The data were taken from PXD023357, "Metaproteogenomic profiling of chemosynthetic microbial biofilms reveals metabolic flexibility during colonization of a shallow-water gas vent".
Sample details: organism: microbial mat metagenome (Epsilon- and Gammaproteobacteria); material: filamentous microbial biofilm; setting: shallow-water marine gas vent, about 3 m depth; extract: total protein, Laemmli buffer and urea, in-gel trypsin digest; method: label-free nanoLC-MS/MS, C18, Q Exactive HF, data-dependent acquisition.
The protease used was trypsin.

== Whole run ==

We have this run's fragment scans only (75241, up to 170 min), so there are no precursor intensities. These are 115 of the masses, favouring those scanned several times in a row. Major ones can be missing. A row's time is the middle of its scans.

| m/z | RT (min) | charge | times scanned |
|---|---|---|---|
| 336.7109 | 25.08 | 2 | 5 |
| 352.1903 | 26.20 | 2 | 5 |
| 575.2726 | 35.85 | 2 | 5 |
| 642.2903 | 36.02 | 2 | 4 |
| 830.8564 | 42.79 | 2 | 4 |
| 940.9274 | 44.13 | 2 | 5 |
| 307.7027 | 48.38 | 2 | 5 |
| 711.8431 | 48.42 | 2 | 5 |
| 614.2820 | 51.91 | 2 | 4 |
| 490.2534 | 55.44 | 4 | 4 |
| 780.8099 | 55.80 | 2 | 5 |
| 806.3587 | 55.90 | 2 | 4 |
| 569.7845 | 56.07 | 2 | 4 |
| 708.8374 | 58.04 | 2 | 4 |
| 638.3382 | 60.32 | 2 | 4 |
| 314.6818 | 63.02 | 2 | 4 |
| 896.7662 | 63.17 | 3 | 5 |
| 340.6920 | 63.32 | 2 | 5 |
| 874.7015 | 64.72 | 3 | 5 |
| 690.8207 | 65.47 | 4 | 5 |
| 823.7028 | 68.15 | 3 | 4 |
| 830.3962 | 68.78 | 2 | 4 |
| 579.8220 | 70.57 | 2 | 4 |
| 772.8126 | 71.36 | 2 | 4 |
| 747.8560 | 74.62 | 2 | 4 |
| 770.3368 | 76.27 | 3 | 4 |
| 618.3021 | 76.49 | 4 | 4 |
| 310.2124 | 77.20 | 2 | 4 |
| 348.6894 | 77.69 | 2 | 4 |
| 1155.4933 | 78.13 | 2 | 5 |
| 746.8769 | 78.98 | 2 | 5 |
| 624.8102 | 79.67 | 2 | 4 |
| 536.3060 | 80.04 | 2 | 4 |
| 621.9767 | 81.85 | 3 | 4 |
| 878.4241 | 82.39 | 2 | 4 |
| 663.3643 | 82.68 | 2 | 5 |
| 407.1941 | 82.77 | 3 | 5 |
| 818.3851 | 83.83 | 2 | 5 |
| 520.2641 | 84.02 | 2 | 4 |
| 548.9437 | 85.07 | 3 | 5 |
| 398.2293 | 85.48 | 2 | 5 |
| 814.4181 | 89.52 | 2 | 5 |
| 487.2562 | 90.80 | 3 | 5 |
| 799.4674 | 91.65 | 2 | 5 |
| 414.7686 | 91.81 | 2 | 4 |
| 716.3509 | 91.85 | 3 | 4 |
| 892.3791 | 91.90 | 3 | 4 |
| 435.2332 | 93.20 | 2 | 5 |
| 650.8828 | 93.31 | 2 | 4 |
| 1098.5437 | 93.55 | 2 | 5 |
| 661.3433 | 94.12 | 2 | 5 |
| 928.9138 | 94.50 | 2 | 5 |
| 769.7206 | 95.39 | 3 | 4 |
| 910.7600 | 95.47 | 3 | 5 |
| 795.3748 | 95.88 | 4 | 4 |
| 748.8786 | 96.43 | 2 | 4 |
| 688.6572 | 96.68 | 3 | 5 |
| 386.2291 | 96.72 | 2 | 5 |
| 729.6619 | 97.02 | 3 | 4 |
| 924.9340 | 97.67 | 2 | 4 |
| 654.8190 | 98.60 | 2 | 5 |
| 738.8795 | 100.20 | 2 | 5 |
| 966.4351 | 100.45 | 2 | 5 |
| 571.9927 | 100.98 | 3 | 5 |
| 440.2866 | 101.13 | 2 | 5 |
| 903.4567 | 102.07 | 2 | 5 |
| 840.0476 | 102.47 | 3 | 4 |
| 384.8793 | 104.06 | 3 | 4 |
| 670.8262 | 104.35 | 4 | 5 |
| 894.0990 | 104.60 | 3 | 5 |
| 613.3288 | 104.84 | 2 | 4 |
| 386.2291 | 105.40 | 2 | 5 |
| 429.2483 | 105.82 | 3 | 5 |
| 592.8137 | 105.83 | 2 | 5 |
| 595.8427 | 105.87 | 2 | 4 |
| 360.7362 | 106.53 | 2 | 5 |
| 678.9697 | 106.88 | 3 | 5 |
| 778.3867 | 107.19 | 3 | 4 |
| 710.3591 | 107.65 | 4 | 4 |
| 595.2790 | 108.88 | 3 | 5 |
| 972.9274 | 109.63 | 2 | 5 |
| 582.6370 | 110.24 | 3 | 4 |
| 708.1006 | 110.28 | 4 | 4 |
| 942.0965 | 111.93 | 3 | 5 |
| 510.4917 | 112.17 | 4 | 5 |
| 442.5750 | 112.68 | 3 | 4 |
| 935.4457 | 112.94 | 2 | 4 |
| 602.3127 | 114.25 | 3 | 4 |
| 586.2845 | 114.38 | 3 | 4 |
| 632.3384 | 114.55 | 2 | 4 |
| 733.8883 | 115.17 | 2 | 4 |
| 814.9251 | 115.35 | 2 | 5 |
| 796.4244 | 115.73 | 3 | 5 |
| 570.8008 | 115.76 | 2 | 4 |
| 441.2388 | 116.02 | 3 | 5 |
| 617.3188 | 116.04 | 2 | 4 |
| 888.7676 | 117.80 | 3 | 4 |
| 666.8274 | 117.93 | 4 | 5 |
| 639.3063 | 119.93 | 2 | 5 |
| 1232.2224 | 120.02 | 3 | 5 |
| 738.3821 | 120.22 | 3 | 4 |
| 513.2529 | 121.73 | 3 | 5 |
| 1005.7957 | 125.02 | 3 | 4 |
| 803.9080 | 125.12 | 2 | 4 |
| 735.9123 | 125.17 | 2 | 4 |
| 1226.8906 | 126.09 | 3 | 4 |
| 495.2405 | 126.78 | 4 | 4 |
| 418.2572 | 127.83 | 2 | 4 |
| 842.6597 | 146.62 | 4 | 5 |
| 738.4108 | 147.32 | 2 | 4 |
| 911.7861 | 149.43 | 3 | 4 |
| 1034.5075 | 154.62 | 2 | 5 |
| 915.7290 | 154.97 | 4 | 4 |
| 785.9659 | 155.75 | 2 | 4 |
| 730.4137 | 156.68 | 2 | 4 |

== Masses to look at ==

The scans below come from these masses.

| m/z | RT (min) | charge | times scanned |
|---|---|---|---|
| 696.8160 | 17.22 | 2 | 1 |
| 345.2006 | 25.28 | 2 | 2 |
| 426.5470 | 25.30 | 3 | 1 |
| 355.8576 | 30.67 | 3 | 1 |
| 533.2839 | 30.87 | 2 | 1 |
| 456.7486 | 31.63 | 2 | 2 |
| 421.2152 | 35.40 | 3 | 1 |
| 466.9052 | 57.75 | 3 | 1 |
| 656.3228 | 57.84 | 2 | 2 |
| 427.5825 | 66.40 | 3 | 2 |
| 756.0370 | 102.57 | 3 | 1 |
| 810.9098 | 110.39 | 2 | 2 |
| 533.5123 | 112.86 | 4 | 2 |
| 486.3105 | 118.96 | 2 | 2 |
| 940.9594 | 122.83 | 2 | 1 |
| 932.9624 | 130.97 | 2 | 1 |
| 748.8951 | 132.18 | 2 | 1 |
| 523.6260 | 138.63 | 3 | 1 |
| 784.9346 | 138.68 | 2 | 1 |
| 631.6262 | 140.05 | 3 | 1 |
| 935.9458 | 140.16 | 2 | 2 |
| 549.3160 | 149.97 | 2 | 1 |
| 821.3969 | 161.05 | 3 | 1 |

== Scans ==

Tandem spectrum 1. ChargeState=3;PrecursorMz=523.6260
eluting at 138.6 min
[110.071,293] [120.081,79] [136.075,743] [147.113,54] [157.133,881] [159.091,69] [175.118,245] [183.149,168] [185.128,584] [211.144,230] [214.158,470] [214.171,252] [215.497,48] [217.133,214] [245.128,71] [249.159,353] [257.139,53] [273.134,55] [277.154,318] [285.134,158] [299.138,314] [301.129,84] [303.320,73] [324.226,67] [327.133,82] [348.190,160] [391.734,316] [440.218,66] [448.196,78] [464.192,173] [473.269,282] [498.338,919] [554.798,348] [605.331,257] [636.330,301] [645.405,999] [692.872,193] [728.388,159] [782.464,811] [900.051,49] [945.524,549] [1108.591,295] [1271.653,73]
Labelled peaks: 175.118: y1; 498.338: y4; 645.405: y5; 782.464: y6; 391.734: y6^2; 945.524: y7; 473.269: y7^2; 1108.591: y8; 554.798: y8^2; 1271.653: y9; 636.330: y9^2; 692.872: y10^2; 728.388: y11^2; 185.128: b2; 157.133: a2; 183.149: int. PL-CO; 211.144: int. PL; 217.133: int. FP-CO; 245.128: int. FP; 249.159: int. LY-CO; 257.139: int. HF-CO; 273.134: int. YH-CO; 277.154: int. LY; 285.134: int. HF; 299.138: int. YY-CO; 301.129: int. YH; 324.226: int. PLL; 327.133: int. YY; 348.190: int. ALY; 440.218: int. LYY; 448.196: int. YHF; 464.192: int. YYH; 110.071: imm(H); 120.081: imm(F); 136.075: imm(Y)
What it could be:
1) LALYYYHFPLLR (confident)

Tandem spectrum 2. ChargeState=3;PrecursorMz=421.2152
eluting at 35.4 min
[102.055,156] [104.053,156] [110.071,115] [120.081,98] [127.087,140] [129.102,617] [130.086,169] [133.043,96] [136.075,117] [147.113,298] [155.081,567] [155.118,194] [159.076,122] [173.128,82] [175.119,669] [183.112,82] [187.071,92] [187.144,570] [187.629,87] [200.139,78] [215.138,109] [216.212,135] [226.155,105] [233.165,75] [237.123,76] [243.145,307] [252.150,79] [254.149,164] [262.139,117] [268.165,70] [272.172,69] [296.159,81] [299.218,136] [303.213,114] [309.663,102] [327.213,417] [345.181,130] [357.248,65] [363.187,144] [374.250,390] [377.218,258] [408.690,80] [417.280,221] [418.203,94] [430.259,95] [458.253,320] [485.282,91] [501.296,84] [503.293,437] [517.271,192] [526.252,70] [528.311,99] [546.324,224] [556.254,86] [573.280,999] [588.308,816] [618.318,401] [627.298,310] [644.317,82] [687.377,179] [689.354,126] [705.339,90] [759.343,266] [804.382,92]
Labelled peaks: 175.119: y1; 303.213: y2; 374.250: y3; 187.629: y3^2; 503.293: y4; 252.150: y4^2; 618.318: y5; 309.663: y5^2; 689.354: y6; 345.181: y6^2; 804.382: y7; 327.213: b3; 458.253: b4; 573.280: b5; 644.317: b6; 759.343: b7; 485.282: y4-H2O; 243.145: y4-H2O^2; 556.254: b5-NH3; 299.218: a3; 430.259: a4; 159.076: int. DA-CO; 187.071: int. DA; 200.139: int. AK; 102.055: imm(E); 104.053: imm(M)
What it could be:
1) RGLMDADEAKR (confident)

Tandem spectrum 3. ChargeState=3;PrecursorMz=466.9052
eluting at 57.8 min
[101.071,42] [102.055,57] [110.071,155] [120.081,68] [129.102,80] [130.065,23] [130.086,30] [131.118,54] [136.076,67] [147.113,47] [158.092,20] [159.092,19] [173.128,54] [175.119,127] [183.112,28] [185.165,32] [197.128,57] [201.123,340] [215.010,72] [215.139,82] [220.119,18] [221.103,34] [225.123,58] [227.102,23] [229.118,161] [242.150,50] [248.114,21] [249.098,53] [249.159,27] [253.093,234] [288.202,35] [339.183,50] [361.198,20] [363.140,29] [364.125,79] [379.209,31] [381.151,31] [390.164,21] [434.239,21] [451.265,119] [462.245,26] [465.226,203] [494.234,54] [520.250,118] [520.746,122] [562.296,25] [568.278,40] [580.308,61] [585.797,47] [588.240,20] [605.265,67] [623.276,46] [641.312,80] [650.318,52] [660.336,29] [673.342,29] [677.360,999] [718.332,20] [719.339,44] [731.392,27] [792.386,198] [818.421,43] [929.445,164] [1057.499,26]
Labelled peaks: 175.119: y1; 288.202: y2; 451.265: y3; 580.308: y4; 677.360: y5; 339.183: y5^2; 792.386: y6; 929.445: y7; 465.226: y7^2; 1057.499: y8; 585.797: y9^2; 650.318: y10^2; 229.118: b2; 158.092: y1-NH3; 434.239: y3-NH3; 562.296: y4-H2O; 660.336: y5-NH3; 520.250: y8-H2O^2; 520.746: y8-NH3^2; 641.312: y10-H2O^2; 201.123: a2; 227.102: int. PE; 242.150: int. LQ; 253.093: int. HD; 379.209: int. LQH; 381.151: int. QHD; 390.164: int. PEY; 494.234: int. LQHD; 101.071: imm(Q); 102.055: imm(E); 110.071: imm(H); 136.076: imm(Y)
What it could be:
1) VELQHDPEYIR (confident)

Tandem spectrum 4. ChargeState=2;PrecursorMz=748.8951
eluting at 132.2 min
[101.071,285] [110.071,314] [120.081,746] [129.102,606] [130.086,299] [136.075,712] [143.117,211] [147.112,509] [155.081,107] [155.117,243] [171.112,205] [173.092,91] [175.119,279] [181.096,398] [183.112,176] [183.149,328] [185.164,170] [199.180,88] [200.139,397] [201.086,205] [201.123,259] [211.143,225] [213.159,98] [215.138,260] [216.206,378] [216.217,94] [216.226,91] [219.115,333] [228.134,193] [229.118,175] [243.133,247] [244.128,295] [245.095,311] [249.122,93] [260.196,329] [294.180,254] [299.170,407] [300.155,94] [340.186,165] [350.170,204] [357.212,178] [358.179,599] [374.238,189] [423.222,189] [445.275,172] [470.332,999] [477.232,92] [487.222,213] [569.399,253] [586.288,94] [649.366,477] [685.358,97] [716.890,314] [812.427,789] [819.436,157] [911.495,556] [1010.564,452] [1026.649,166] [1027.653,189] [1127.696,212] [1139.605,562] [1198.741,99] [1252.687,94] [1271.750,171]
Labelled peaks: 147.112: y1; 260.196: y2; 374.238: y3; 445.275: y4; 649.366: y6; 812.427: y7; 911.495: y8; 1010.564: y9; 1139.605: y10; 1252.687: y11; 245.095: b2; 358.179: b3; 487.222: b4; 586.288: b5; 685.358: b6; 129.102: y1-H2O; 130.086: y1-NH3; 357.212: y3-NH3; 181.096: b2-CH4SO; 294.180: b3-CH4SO; 423.222: b4-CH4SO; 716.890: prec-CH4SO^2; 183.149: int. PL-CO; 200.139: int. NL-CO; 201.123: int. EV-CO; 211.143: int. PL; 215.138: int. LE-CO; 228.134: int. NL; 229.118: int. EV; 243.133: int. LE; 299.170: int. ANL; 340.186: int. PLE; 120.081: imm(F); 136.075: imm(Y)
What it could be:
1) M[Oxidation]PLEVVYGFANLK (tentative)
2) M[Oxidation]PIEVVYGFANLK (tentative)
Mass alone cannot separate the I and L versions.

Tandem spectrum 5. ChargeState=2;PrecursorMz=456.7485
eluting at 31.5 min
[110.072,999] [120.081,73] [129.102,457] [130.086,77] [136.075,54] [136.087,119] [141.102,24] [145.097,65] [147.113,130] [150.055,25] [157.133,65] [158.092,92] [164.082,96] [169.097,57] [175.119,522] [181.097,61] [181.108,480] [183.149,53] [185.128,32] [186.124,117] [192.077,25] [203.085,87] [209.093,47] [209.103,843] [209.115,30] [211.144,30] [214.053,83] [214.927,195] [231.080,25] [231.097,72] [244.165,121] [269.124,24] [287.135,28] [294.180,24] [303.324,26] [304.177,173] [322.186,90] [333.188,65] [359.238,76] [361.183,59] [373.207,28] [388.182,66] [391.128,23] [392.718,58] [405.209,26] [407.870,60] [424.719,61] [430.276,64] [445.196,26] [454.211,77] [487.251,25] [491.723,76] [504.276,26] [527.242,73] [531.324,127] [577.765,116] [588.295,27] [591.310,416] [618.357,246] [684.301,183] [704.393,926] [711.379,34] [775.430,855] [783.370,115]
Labelled peaks: 175.119: y1; 405.209: y3; 504.276: y4; 591.310: y5; 704.393: y6; 775.430: y7; 209.103: b2; 322.186: b3; 158.092: y1-NH3; 287.135: y2-NH3; 388.182: y3-NH3; 487.251: y4-NH3; 304.177: b3-H2O; 181.108: a2; 157.133: int. AI-CO; 185.128: int. AI; 231.097: int. TE; 110.072: imm(H)
What it could be:
1) HAISVTER (fairly confident)

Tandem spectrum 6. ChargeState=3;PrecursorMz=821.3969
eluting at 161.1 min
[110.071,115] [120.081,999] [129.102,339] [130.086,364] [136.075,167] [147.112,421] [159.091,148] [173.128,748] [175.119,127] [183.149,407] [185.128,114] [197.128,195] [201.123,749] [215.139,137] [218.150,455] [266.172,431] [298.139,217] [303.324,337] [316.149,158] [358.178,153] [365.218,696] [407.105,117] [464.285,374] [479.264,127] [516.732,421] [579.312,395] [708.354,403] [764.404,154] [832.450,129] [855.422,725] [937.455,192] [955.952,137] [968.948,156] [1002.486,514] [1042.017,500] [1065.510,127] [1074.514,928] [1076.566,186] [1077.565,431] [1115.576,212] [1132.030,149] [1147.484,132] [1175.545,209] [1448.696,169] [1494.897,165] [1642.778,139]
Labelled peaks: 147.112: y1; 218.150: y2; 365.218: y3; 464.285: y4; 579.312: y5; 708.354: y6; 855.422: y7; 1002.486: y8; 1115.576: y9; 1448.696: y12; 1642.778: y14; 968.948: y16^2; 201.123: b2; 316.149: b3; 129.102: y1-H2O; 130.086: y1-NH3; 1065.510: y18-NH3^2; 298.139: b3-H2O; 173.128: a2; 358.178: int. PIM[Oxidation]; 110.071: imm(H); 120.081: imm(F)
What it could be:
1) ISDPIM[Oxidation]FGHGFEIFFEDVFAK (confident)

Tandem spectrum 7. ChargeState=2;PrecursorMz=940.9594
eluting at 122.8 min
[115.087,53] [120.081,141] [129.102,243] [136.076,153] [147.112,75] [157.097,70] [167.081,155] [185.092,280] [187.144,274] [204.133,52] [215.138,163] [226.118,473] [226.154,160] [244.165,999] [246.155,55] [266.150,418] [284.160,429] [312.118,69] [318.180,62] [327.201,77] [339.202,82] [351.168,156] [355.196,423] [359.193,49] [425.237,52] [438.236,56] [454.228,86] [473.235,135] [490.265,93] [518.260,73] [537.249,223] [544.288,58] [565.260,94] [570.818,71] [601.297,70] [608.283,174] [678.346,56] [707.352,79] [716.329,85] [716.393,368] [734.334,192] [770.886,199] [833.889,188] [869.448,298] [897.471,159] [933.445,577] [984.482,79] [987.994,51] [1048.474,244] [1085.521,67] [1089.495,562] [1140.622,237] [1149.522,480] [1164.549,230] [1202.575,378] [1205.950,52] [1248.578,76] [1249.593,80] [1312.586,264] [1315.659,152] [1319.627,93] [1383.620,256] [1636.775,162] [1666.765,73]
Labelled peaks: 147.112: y1; 204.133: y2; 351.168: y3; 537.249: y4; 608.283: y5; 707.352: y6; 933.445: y8; 1048.474: y9; 1149.522: y10; 1312.586: y11; 1383.620: y12; 1666.765: y15; 833.889: y15^2; 215.138: b2; 129.102: y1-H2O; 544.288: y5-CH4SO; 869.448: y8-CH4SO; 984.482: y9-CH4SO; 1085.521: y10-CH4SO; 1248.578: y11-CH4SO; 1319.627: y12-CH4SO; 187.144: a2; 266.150: int. PSV-H2O; 284.160: int. PSV; 355.196: int. PSVA; 518.260: int. PSVAY; 136.076: imm(Y)
What it could be:
1) TIPSVAYTDPEVAWM[Oxidation]GK (confident)

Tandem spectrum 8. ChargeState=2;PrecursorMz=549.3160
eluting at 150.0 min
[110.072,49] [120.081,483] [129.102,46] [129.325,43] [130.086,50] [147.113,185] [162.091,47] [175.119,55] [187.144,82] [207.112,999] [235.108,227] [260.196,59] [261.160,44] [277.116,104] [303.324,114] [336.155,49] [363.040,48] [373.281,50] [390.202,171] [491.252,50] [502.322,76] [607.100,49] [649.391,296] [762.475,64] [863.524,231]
Labelled peaks: 147.113: y1; 260.196: y2; 373.281: y3; 502.322: y4; 649.391: y5; 762.475: y6; 863.524: y7; 235.108: b2; 336.155: b3; 129.102: y1-H2O; 130.086: y1-NH3; 207.112: a2; 261.160: int. LF; 277.116: int. FE; 390.202: int. LFE; 491.252: int. TLFE; 120.081: imm(F)
What it could be:
1) SFTLFELLK (confident)

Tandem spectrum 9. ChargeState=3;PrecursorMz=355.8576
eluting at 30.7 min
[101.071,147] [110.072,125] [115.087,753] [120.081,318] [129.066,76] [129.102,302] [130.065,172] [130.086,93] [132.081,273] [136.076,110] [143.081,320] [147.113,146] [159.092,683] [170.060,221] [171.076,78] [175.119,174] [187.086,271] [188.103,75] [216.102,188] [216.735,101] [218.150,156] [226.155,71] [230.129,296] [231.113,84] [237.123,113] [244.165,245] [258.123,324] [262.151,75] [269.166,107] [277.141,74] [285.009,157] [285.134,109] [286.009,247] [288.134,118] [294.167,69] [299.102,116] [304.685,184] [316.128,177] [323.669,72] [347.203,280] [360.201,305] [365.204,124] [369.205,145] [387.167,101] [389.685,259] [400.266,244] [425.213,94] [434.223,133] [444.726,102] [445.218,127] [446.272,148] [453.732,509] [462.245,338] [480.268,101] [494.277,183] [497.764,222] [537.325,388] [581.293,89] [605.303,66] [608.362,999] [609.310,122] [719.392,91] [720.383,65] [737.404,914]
Labelled peaks: 147.113: y1; 244.165: y2; 400.266: y3; 537.325: y4; 269.166: y4^2; 608.362: y5; 304.685: y5^2; 737.404: y6; 369.205: y6^2; 462.245: y7^2; 497.764: y8^2; 143.081: b2; 129.102: y1-H2O; 130.086: y1-NH3; 226.155: y2-H2O; 719.392: y6-H2O; 720.383: y6-NH3; 360.201: y6-H2O^2; 453.732: y7-NH3^2; 115.087: a2; 230.129: int. AW-CO; 258.123: int. AW; 288.134: int. WE-CO; 294.167: int. HR; 316.128: int. WE; 365.204: int. AHR; 387.167: int. AWE; 110.072: imm(H); 159.092: imm(W)
What it could be:
1) AAWEAHRPK (confident)

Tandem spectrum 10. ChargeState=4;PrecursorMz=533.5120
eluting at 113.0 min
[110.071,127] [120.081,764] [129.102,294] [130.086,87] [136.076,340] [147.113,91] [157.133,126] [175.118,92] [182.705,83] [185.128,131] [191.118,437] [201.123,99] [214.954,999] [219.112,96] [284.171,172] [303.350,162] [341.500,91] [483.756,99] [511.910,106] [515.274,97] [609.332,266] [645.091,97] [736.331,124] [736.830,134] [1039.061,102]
Labelled peaks: no ion series assigned
What it could be: unknown

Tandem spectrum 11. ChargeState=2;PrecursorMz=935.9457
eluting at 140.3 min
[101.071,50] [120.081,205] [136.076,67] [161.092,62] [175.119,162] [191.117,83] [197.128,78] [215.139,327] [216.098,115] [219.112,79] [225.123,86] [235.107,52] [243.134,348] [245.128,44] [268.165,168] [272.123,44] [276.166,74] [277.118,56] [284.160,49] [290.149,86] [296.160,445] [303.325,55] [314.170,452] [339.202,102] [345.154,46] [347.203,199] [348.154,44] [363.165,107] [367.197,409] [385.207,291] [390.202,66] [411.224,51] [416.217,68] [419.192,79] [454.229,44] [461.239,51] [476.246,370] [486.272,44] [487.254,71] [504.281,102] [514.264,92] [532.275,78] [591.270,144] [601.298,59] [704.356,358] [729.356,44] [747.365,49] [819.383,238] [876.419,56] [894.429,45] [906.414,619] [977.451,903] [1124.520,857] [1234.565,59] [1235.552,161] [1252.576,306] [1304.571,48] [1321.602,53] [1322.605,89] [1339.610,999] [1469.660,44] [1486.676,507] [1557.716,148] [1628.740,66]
Labelled peaks: 175.119: y1; 276.166: y2; 347.203: y3; 476.246: y4; 591.270: y5; 704.356: y6; 819.383: y7; 906.414: y8; 977.451: y9; 1124.520: y10; 1252.576: y11; 1339.610: y12; 1486.676: y13; 1557.716: y14; 1628.740: y15; 243.134: b2; 314.170: b3; 385.207: b4; 532.275: b5; 747.365: b7; 894.429: b8; 1234.565: y11-H2O; 1235.552: y11-NH3; 1321.602: y12-H2O; 1469.660: y13-NH3; 225.123: b2-H2O; 296.160: b3-H2O; 367.197: b4-H2O; 514.264: b5-H2O; 601.298: b6-H2O; 729.356: b7-H2O; 876.419: b8-H2O; 215.139: a2; 504.281: a5; 191.117: int. AF-CO; 216.098: int. SQ; 219.112: int. AF; 235.107: int. FS; 290.149: int. AAF; 345.154: int. FSQ-H2O; 363.165: int. FSQ; 101.071: imm(Q); 120.081: imm(F)
What it could be:
1) ELAAFSQFASDLDEATR (confident)

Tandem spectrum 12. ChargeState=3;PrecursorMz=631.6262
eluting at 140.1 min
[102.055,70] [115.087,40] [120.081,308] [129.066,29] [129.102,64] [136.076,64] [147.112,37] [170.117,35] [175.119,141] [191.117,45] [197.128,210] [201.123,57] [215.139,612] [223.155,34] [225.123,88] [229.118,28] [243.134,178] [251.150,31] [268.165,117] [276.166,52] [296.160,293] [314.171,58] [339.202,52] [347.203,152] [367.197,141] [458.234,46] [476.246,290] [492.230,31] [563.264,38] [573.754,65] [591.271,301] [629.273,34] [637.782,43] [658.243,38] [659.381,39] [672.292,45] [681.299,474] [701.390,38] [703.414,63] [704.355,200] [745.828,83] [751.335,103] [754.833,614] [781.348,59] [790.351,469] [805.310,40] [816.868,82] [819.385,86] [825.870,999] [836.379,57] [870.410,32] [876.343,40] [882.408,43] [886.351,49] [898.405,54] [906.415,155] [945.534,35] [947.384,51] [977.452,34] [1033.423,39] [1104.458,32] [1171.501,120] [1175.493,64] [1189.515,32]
Labelled peaks: no ion series assigned
What it could be: none found

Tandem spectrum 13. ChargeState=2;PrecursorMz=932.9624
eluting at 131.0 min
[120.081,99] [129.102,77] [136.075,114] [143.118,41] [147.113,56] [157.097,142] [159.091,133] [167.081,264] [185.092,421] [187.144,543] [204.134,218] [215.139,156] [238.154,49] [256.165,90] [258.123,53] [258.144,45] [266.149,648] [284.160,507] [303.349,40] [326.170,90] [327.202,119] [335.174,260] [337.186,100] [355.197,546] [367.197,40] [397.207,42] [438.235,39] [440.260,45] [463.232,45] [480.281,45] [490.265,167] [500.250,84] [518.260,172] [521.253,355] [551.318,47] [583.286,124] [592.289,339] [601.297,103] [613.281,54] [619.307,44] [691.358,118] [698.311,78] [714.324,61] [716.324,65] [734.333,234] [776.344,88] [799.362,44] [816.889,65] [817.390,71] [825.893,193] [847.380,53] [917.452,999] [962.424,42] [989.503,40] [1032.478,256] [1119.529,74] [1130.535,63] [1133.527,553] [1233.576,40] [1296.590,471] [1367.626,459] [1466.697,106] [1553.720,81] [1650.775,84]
Compared with scan 7, this peptide measures about 15.99 Da lighter. Shared peaks include scan 7's b2, y1 and y2. Moved by the same mass: that scan's y3 to 335.174, y4 to 521.253, y5 to 592.289, y6 to 691.358, y8 to 917.452.
Labelled peaks: 147.113: y1; 204.134: y2; 335.174: y3; 521.253: y4; 592.289: y5; 691.358: y6; 917.452: y8; 1032.478: y9; 1133.527: y10; 1296.590: y11; 1367.626: y12; 1466.697: y13; 1553.720: y14; 1650.775: y15; 825.893: y15^2; 215.139: b2; 129.102: y1-H2O; 816.889: y15-H2O^2; 480.281: b5-H2O; 551.318: b6-H2O; 187.144: a2; 157.097: int. PS-CO; 167.081: int. PS-H2O; 185.092: int. PS; 258.123: int. AW; 258.144: int. SVA; 266.149: int. PSV-H2O; 284.160: int. PSV; 326.170: int. PEV; 355.197: int. PSVA; 397.207: int. PEVA; 518.260: int. PSVAY; 583.286: int. PEVAW; 619.307: int. PSVAYT; 714.324: int. PEVAWM; 136.075: imm(Y); 159.091: imm(W); 817.390: y15-H2O^2+i
What it could be:
1) TIPSVAYTDPEVAWMGK (confident)

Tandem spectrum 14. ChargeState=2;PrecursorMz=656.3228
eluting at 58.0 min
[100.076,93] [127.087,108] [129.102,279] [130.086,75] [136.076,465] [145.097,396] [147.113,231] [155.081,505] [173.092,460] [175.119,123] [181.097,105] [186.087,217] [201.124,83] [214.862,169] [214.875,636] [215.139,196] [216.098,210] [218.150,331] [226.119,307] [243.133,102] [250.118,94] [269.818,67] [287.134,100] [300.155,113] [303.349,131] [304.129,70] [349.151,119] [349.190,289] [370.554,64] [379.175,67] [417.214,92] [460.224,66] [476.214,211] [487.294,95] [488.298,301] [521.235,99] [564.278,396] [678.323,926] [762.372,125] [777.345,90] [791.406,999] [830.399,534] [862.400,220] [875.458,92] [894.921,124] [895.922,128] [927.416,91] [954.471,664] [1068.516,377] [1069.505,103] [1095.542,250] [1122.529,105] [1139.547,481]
Labelled peaks: 147.113: y1; 218.150: y2; 349.190: y3; 564.278: y5; 678.323: y6; 791.406: y7; 954.471: y8; 1068.516: y9; 1139.547: y10; 173.092: b2; 521.235: b5; 129.102: y1-H2O; 130.086: y1-NH3; 201.124: y2-NH3; 460.224: y4-NH3; 1122.529: y10-NH3; 155.081: b2-H2O; 226.119: b3-H2O; 145.097: a2; 186.087: int. AN; 216.098: int. SQ; 287.134: int. TAN; 349.151: int. ANY; 136.076: imm(Y)
What it could be:
1) ATANYLNSQMAK (confident)

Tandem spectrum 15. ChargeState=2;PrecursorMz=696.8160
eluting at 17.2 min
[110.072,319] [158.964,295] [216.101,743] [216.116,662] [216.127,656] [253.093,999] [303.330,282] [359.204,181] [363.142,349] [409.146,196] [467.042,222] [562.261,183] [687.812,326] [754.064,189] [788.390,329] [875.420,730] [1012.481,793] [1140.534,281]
Labelled peaks: 359.204: y3; 788.390: y7; 875.420: y8; 1012.481: y9; 1140.534: y10; 253.093: b2; 562.261: y10-NH3^2; 363.142: b3-H2O; 687.812: prec-H2O^2; 110.072: imm(H)
What it could be:
1) HDQHSEATQPSR (fairly confident)

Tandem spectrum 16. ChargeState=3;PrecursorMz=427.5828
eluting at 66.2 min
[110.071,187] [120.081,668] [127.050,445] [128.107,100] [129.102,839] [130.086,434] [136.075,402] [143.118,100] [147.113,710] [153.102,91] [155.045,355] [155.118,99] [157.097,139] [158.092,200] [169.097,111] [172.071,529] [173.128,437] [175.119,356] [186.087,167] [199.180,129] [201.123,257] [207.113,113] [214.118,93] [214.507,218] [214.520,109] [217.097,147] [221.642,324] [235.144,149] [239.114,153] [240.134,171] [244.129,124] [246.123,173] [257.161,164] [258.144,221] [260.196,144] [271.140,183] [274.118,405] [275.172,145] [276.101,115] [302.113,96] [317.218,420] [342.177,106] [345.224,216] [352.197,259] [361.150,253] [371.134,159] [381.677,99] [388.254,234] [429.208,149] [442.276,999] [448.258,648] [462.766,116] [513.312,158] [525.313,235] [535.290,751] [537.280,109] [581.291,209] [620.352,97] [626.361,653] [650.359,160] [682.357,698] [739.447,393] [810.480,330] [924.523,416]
Labelled peaks: 175.119: y1; 345.224: y3; 442.276: y4; 221.642: y4^2; 513.312: y5; 257.161: y5^2; 158.092: y1-NH3; 120.081: imm(F); 136.075: imm(Y)
What it could be:
1) KVYFASAAPAVR picked at isotope +1 (tentative)
2) VKEGVHKLQDK (doubtful)
The fragments do not clearly separate these candidates.

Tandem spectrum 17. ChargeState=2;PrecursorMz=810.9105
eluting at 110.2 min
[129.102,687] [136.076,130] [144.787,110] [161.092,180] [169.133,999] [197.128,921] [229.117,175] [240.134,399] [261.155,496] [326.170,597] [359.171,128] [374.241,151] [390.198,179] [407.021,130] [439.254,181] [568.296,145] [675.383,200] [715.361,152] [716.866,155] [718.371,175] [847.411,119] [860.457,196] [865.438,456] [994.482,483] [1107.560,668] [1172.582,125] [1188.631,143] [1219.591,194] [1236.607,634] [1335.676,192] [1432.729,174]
Labelled peaks: 261.155: y2; 390.198: y3; 718.371: y6; 865.438: y7; 994.482: y8; 1107.560: y9; 1236.607: y10; 1335.676: y11; 1432.729: y12; 716.866: y12^2; 1219.591: y10-NH3; 161.092: a2; 169.133: int. PV-CO; 197.128: int. PV; 229.117: int. VE; 326.170: int. PVE; 439.254: int. PVEL; 568.296: int. PVELE; 715.361: int. PVELEF
What it could be:
1) STPVELEFTQVEKN (confident)

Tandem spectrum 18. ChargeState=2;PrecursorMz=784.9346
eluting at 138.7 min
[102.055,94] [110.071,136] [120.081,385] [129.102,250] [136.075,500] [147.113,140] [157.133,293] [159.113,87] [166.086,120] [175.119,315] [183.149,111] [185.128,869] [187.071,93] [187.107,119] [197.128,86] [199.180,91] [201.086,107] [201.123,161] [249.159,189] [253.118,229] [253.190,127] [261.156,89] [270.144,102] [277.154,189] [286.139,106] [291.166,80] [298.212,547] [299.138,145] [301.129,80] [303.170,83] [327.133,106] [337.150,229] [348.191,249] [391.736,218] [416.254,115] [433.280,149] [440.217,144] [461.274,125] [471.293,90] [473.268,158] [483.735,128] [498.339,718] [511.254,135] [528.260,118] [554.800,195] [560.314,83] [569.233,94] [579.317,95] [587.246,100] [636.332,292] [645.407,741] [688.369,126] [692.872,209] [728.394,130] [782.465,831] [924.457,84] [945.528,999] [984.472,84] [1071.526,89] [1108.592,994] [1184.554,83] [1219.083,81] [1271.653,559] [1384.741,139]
The same neutral mass as scan 1, in a different charge state and at about the same time. Shared peaks include scan 1's y7, y7^2, y8, y8^2, y9, y9^2, y10^2 and y11^2.
Labelled peaks: 175.119: y1; 498.339: y4; 645.407: y5; 782.465: y6; 391.736: y6^2; 945.528: y7; 473.268: y7^2; 1108.592: y8; 554.800: y8^2; 1271.653: y9; 636.332: y9^2; 1384.741: y10; 692.872: y10^2; 728.394: y11^2; 185.128: b2; 298.212: b3; 461.274: b4; 924.457: b7; 1071.526: b8; 157.133: a2; 433.280: a4; 249.159: int. LY-CO; 277.154: int. LY; 299.138: int. YY-CO; 301.129: int. YH; 327.133: int. YY; 348.191: int. ALY; 440.217: int. LYY; 471.293: int. FPLL; 511.254: int. ALYY; 110.071: imm(H); 120.081: imm(F); 136.075: imm(Y)
What it could be:
1) LALYYYHFPLLR (confident)

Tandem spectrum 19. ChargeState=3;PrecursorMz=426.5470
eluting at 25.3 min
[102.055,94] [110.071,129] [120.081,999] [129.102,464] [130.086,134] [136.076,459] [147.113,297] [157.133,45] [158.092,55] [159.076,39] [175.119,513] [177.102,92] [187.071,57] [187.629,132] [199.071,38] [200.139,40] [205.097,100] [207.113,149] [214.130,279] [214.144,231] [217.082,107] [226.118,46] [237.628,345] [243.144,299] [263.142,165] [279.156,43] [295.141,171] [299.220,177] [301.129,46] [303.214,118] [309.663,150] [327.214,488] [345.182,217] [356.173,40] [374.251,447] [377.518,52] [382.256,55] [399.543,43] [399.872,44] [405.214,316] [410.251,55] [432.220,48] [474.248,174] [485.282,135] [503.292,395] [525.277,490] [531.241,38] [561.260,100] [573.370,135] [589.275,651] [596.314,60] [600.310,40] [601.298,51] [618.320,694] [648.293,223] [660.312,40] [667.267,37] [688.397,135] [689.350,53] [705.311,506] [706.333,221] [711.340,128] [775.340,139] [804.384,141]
Compared with scan 2, the neutral mass is about 16.00 Da heavier. Recurring here: scan 2's y3, y3^2, y4, y5, y5^2, y6, y6^2 and y7. Shifted by that mass: scan 2's b4 to 474.248, b5 to 589.275, b6 to 660.312, b7 to 775.340.
Labelled peaks: 175.119: y1; 303.214: y2; 374.251: y3; 187.629: y3^2; 503.292: y4; 618.320: y5; 309.663: y5^2; 689.350: y6; 345.182: y6^2; 804.384: y7; 561.260: y10^2; 214.130: b2; 327.214: b3; 474.248: b4; 237.628: b4^2; 589.275: b5; 295.141: b5^2; 660.312: b6; 775.340: b7; 158.092: y1-NH3; 485.282: y4-H2O; 243.144: y4-H2O^2; 600.310: y5-H2O; 601.298: y5-NH3; 410.251: b4-CH4SO; 525.277: b5-CH4SO; 596.314: b6-CH4SO; 711.340: b7-CH4SO; 299.220: a3; 405.214: prec-CH4SO^3; 159.076: int. DA-CO; 187.071: int. DA; 200.139: int. AK; 102.055: imm(E)
What it could be:
1) RGLM[Oxidation]DADEAKR (confident)

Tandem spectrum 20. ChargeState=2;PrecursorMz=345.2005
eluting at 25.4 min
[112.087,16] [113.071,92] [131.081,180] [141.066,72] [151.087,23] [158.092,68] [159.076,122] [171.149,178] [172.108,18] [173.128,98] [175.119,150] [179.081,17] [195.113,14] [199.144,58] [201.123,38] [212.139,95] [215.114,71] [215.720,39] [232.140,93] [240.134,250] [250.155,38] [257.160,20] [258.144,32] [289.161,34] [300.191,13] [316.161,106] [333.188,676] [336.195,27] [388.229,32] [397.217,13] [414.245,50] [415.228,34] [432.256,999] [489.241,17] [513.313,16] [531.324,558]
Labelled peaks: 175.119: y1; 232.140: y2; 333.188: y3; 432.256: y4; 531.324: y5; 159.076: b2; 258.144: b3; 158.092: y1-NH3; 215.114: y2-NH3; 316.161: y3-NH3; 414.245: y4-H2O; 415.228: y4-NH3; 513.313: y5-H2O; 257.160: y5-H2O^2; 141.066: b2-H2O; 240.134: b3-H2O; 131.081: a2; 336.195: prec-H2O^2; 171.149: int. VV-CO; 173.128: int. TV-CO; 199.144: int. VV; 201.123: int. TV; 300.191: int. TVV; 112.087: imm(R-NH3)
What it could be:
1) GTVVTGR (fairly confident)

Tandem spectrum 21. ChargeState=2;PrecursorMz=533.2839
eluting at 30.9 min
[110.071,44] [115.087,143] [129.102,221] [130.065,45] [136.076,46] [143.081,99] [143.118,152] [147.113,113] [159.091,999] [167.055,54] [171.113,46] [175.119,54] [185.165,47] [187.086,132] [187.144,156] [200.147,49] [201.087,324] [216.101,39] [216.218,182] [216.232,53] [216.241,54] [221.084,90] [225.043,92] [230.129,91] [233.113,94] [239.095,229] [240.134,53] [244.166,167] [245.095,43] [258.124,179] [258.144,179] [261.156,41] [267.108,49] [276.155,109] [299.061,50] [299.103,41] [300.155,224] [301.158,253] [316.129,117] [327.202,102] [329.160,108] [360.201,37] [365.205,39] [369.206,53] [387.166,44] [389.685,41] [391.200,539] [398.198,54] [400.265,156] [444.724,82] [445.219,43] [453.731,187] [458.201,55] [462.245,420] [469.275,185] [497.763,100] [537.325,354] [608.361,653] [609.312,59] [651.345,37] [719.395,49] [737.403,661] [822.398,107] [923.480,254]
Same neutral mass as scan 9, in a different charge state and at about the same time. Recurring here: scan 9's y2, y3, y4, y5, y6, y6^2, y7^2 and y8^2.
Labelled peaks: 147.113: y1; 244.166: y2; 400.265: y3; 537.325: y4; 608.361: y5; 737.403: y6; 369.206: y6^2; 923.480: y7; 462.245: y7^2; 497.763: y8^2; 143.081: b2; 329.160: b3; 458.201: b4; 822.398: b7; 129.102: y1-H2O; 719.395: y6-H2O; 360.201: y6-H2O^2; 453.731: y7-NH3^2; 115.087: a2; 201.087: int. EA; 230.129: int. AW-CO; 258.124: int. AW; 316.129: int. WE; 365.205: int. AHR; 387.166: int. AWE; 110.071: imm(H); 159.091: imm(W)
What it could be:
1) AAWEAHRPK (confident)

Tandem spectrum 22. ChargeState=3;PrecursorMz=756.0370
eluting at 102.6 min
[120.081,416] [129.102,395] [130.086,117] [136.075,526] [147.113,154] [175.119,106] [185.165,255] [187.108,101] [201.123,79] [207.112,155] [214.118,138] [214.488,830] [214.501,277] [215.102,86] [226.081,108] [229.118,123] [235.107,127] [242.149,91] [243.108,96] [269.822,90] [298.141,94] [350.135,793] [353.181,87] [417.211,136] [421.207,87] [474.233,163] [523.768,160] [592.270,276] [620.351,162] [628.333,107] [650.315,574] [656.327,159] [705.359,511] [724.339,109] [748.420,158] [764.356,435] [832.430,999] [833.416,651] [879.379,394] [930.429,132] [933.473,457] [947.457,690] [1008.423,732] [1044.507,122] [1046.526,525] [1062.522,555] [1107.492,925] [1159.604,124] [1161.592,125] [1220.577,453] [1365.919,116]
Labelled peaks: 147.113: y1; 650.315: y5; 764.356: y6; 879.379: y7; 1008.423: y8; 1107.492: y9; 1220.577: y10; 592.270: b5; 705.359: b6; 353.181: b6^2; 833.416: b7; 417.211: b7^2; 947.457: b8; 474.233: b8^2; 1046.526: b9; 523.768: b9^2; 1159.604: b10; 129.102: y1-H2O; 130.086: y1-NH3; 421.207: y3-H2O; 930.429: b8-NH3; 201.123: int. DI-CO; 214.118: int. NV; 229.118: int. DI; 242.149: int. IQ; 243.108: int. QN; 136.075: imm(Y)
What it could be:
1) KANYDIQNVLVEDNPNYEK (confident)

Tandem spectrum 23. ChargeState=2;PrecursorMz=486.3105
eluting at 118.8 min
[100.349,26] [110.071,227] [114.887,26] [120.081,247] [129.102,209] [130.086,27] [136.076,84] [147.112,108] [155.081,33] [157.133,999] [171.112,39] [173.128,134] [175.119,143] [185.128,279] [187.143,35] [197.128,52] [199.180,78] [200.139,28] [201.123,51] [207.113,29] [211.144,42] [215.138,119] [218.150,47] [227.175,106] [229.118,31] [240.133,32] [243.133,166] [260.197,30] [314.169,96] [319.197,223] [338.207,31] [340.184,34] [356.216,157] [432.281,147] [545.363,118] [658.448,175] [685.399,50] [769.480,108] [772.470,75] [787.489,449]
Labelled peaks: 147.112: y1; 260.197: y2; 432.281: y4; 545.363: y5; 658.448: y6; 787.489: y7; 185.128: b2; 314.169: b3; 129.102: y1-H2O; 130.086: y1-NH3; 769.480: y7-H2O; 157.133: a2; 187.143: int. TI-CO; 197.128: int. TI-H2O; 199.180: int. LL-CO; 215.138: int. TI; 227.175: int. LL; 243.133: int. LE; 338.207: int. LEL-H2O; 356.216: int. LEL
What it could be:
1) ALELLATIK (fairly confident)

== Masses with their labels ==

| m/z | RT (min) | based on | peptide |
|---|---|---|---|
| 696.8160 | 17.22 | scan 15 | HDQHSEATQPSR |
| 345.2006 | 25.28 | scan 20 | GTVVTGR |
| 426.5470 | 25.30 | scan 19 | RGLM[Oxidation]DADEAKR |
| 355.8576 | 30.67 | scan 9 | AAWEAHRPK |
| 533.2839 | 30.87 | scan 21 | AAWEAHRPK |
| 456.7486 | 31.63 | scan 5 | HAISVTER |
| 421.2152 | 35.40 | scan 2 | RGLMDADEAKR |
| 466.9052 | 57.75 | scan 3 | VELQHDPEYIR |
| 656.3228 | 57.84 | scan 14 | ATANYLNSQMAK |
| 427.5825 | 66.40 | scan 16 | KVYFASAAPAVR picked at isotope +1 (only a guess) |
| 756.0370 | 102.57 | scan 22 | KANYDIQNVLVEDNPNYEK |
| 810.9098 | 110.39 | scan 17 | STPVELEFTQVEKN |
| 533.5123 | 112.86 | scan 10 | unlabelled |
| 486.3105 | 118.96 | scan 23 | ALELLATIK |
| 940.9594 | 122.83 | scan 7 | TIPSVAYTDPEVAWM[Oxidation]GK |
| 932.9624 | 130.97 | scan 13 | TIPSVAYTDPEVAWMGK |
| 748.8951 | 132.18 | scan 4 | M[Oxidation]PLEVVYGFANLK (I or L uncertain) |
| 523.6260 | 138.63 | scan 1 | LALYYYHFPLLR |
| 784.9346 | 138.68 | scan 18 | LALYYYHFPLLR |
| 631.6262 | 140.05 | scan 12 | unlabelled |
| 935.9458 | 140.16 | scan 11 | ELAAFSQFASDLDEATR |
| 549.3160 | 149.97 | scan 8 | SFTLFELLK |
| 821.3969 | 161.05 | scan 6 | ISDPIM[Oxidation]FGHGFEIFFEDVFAK |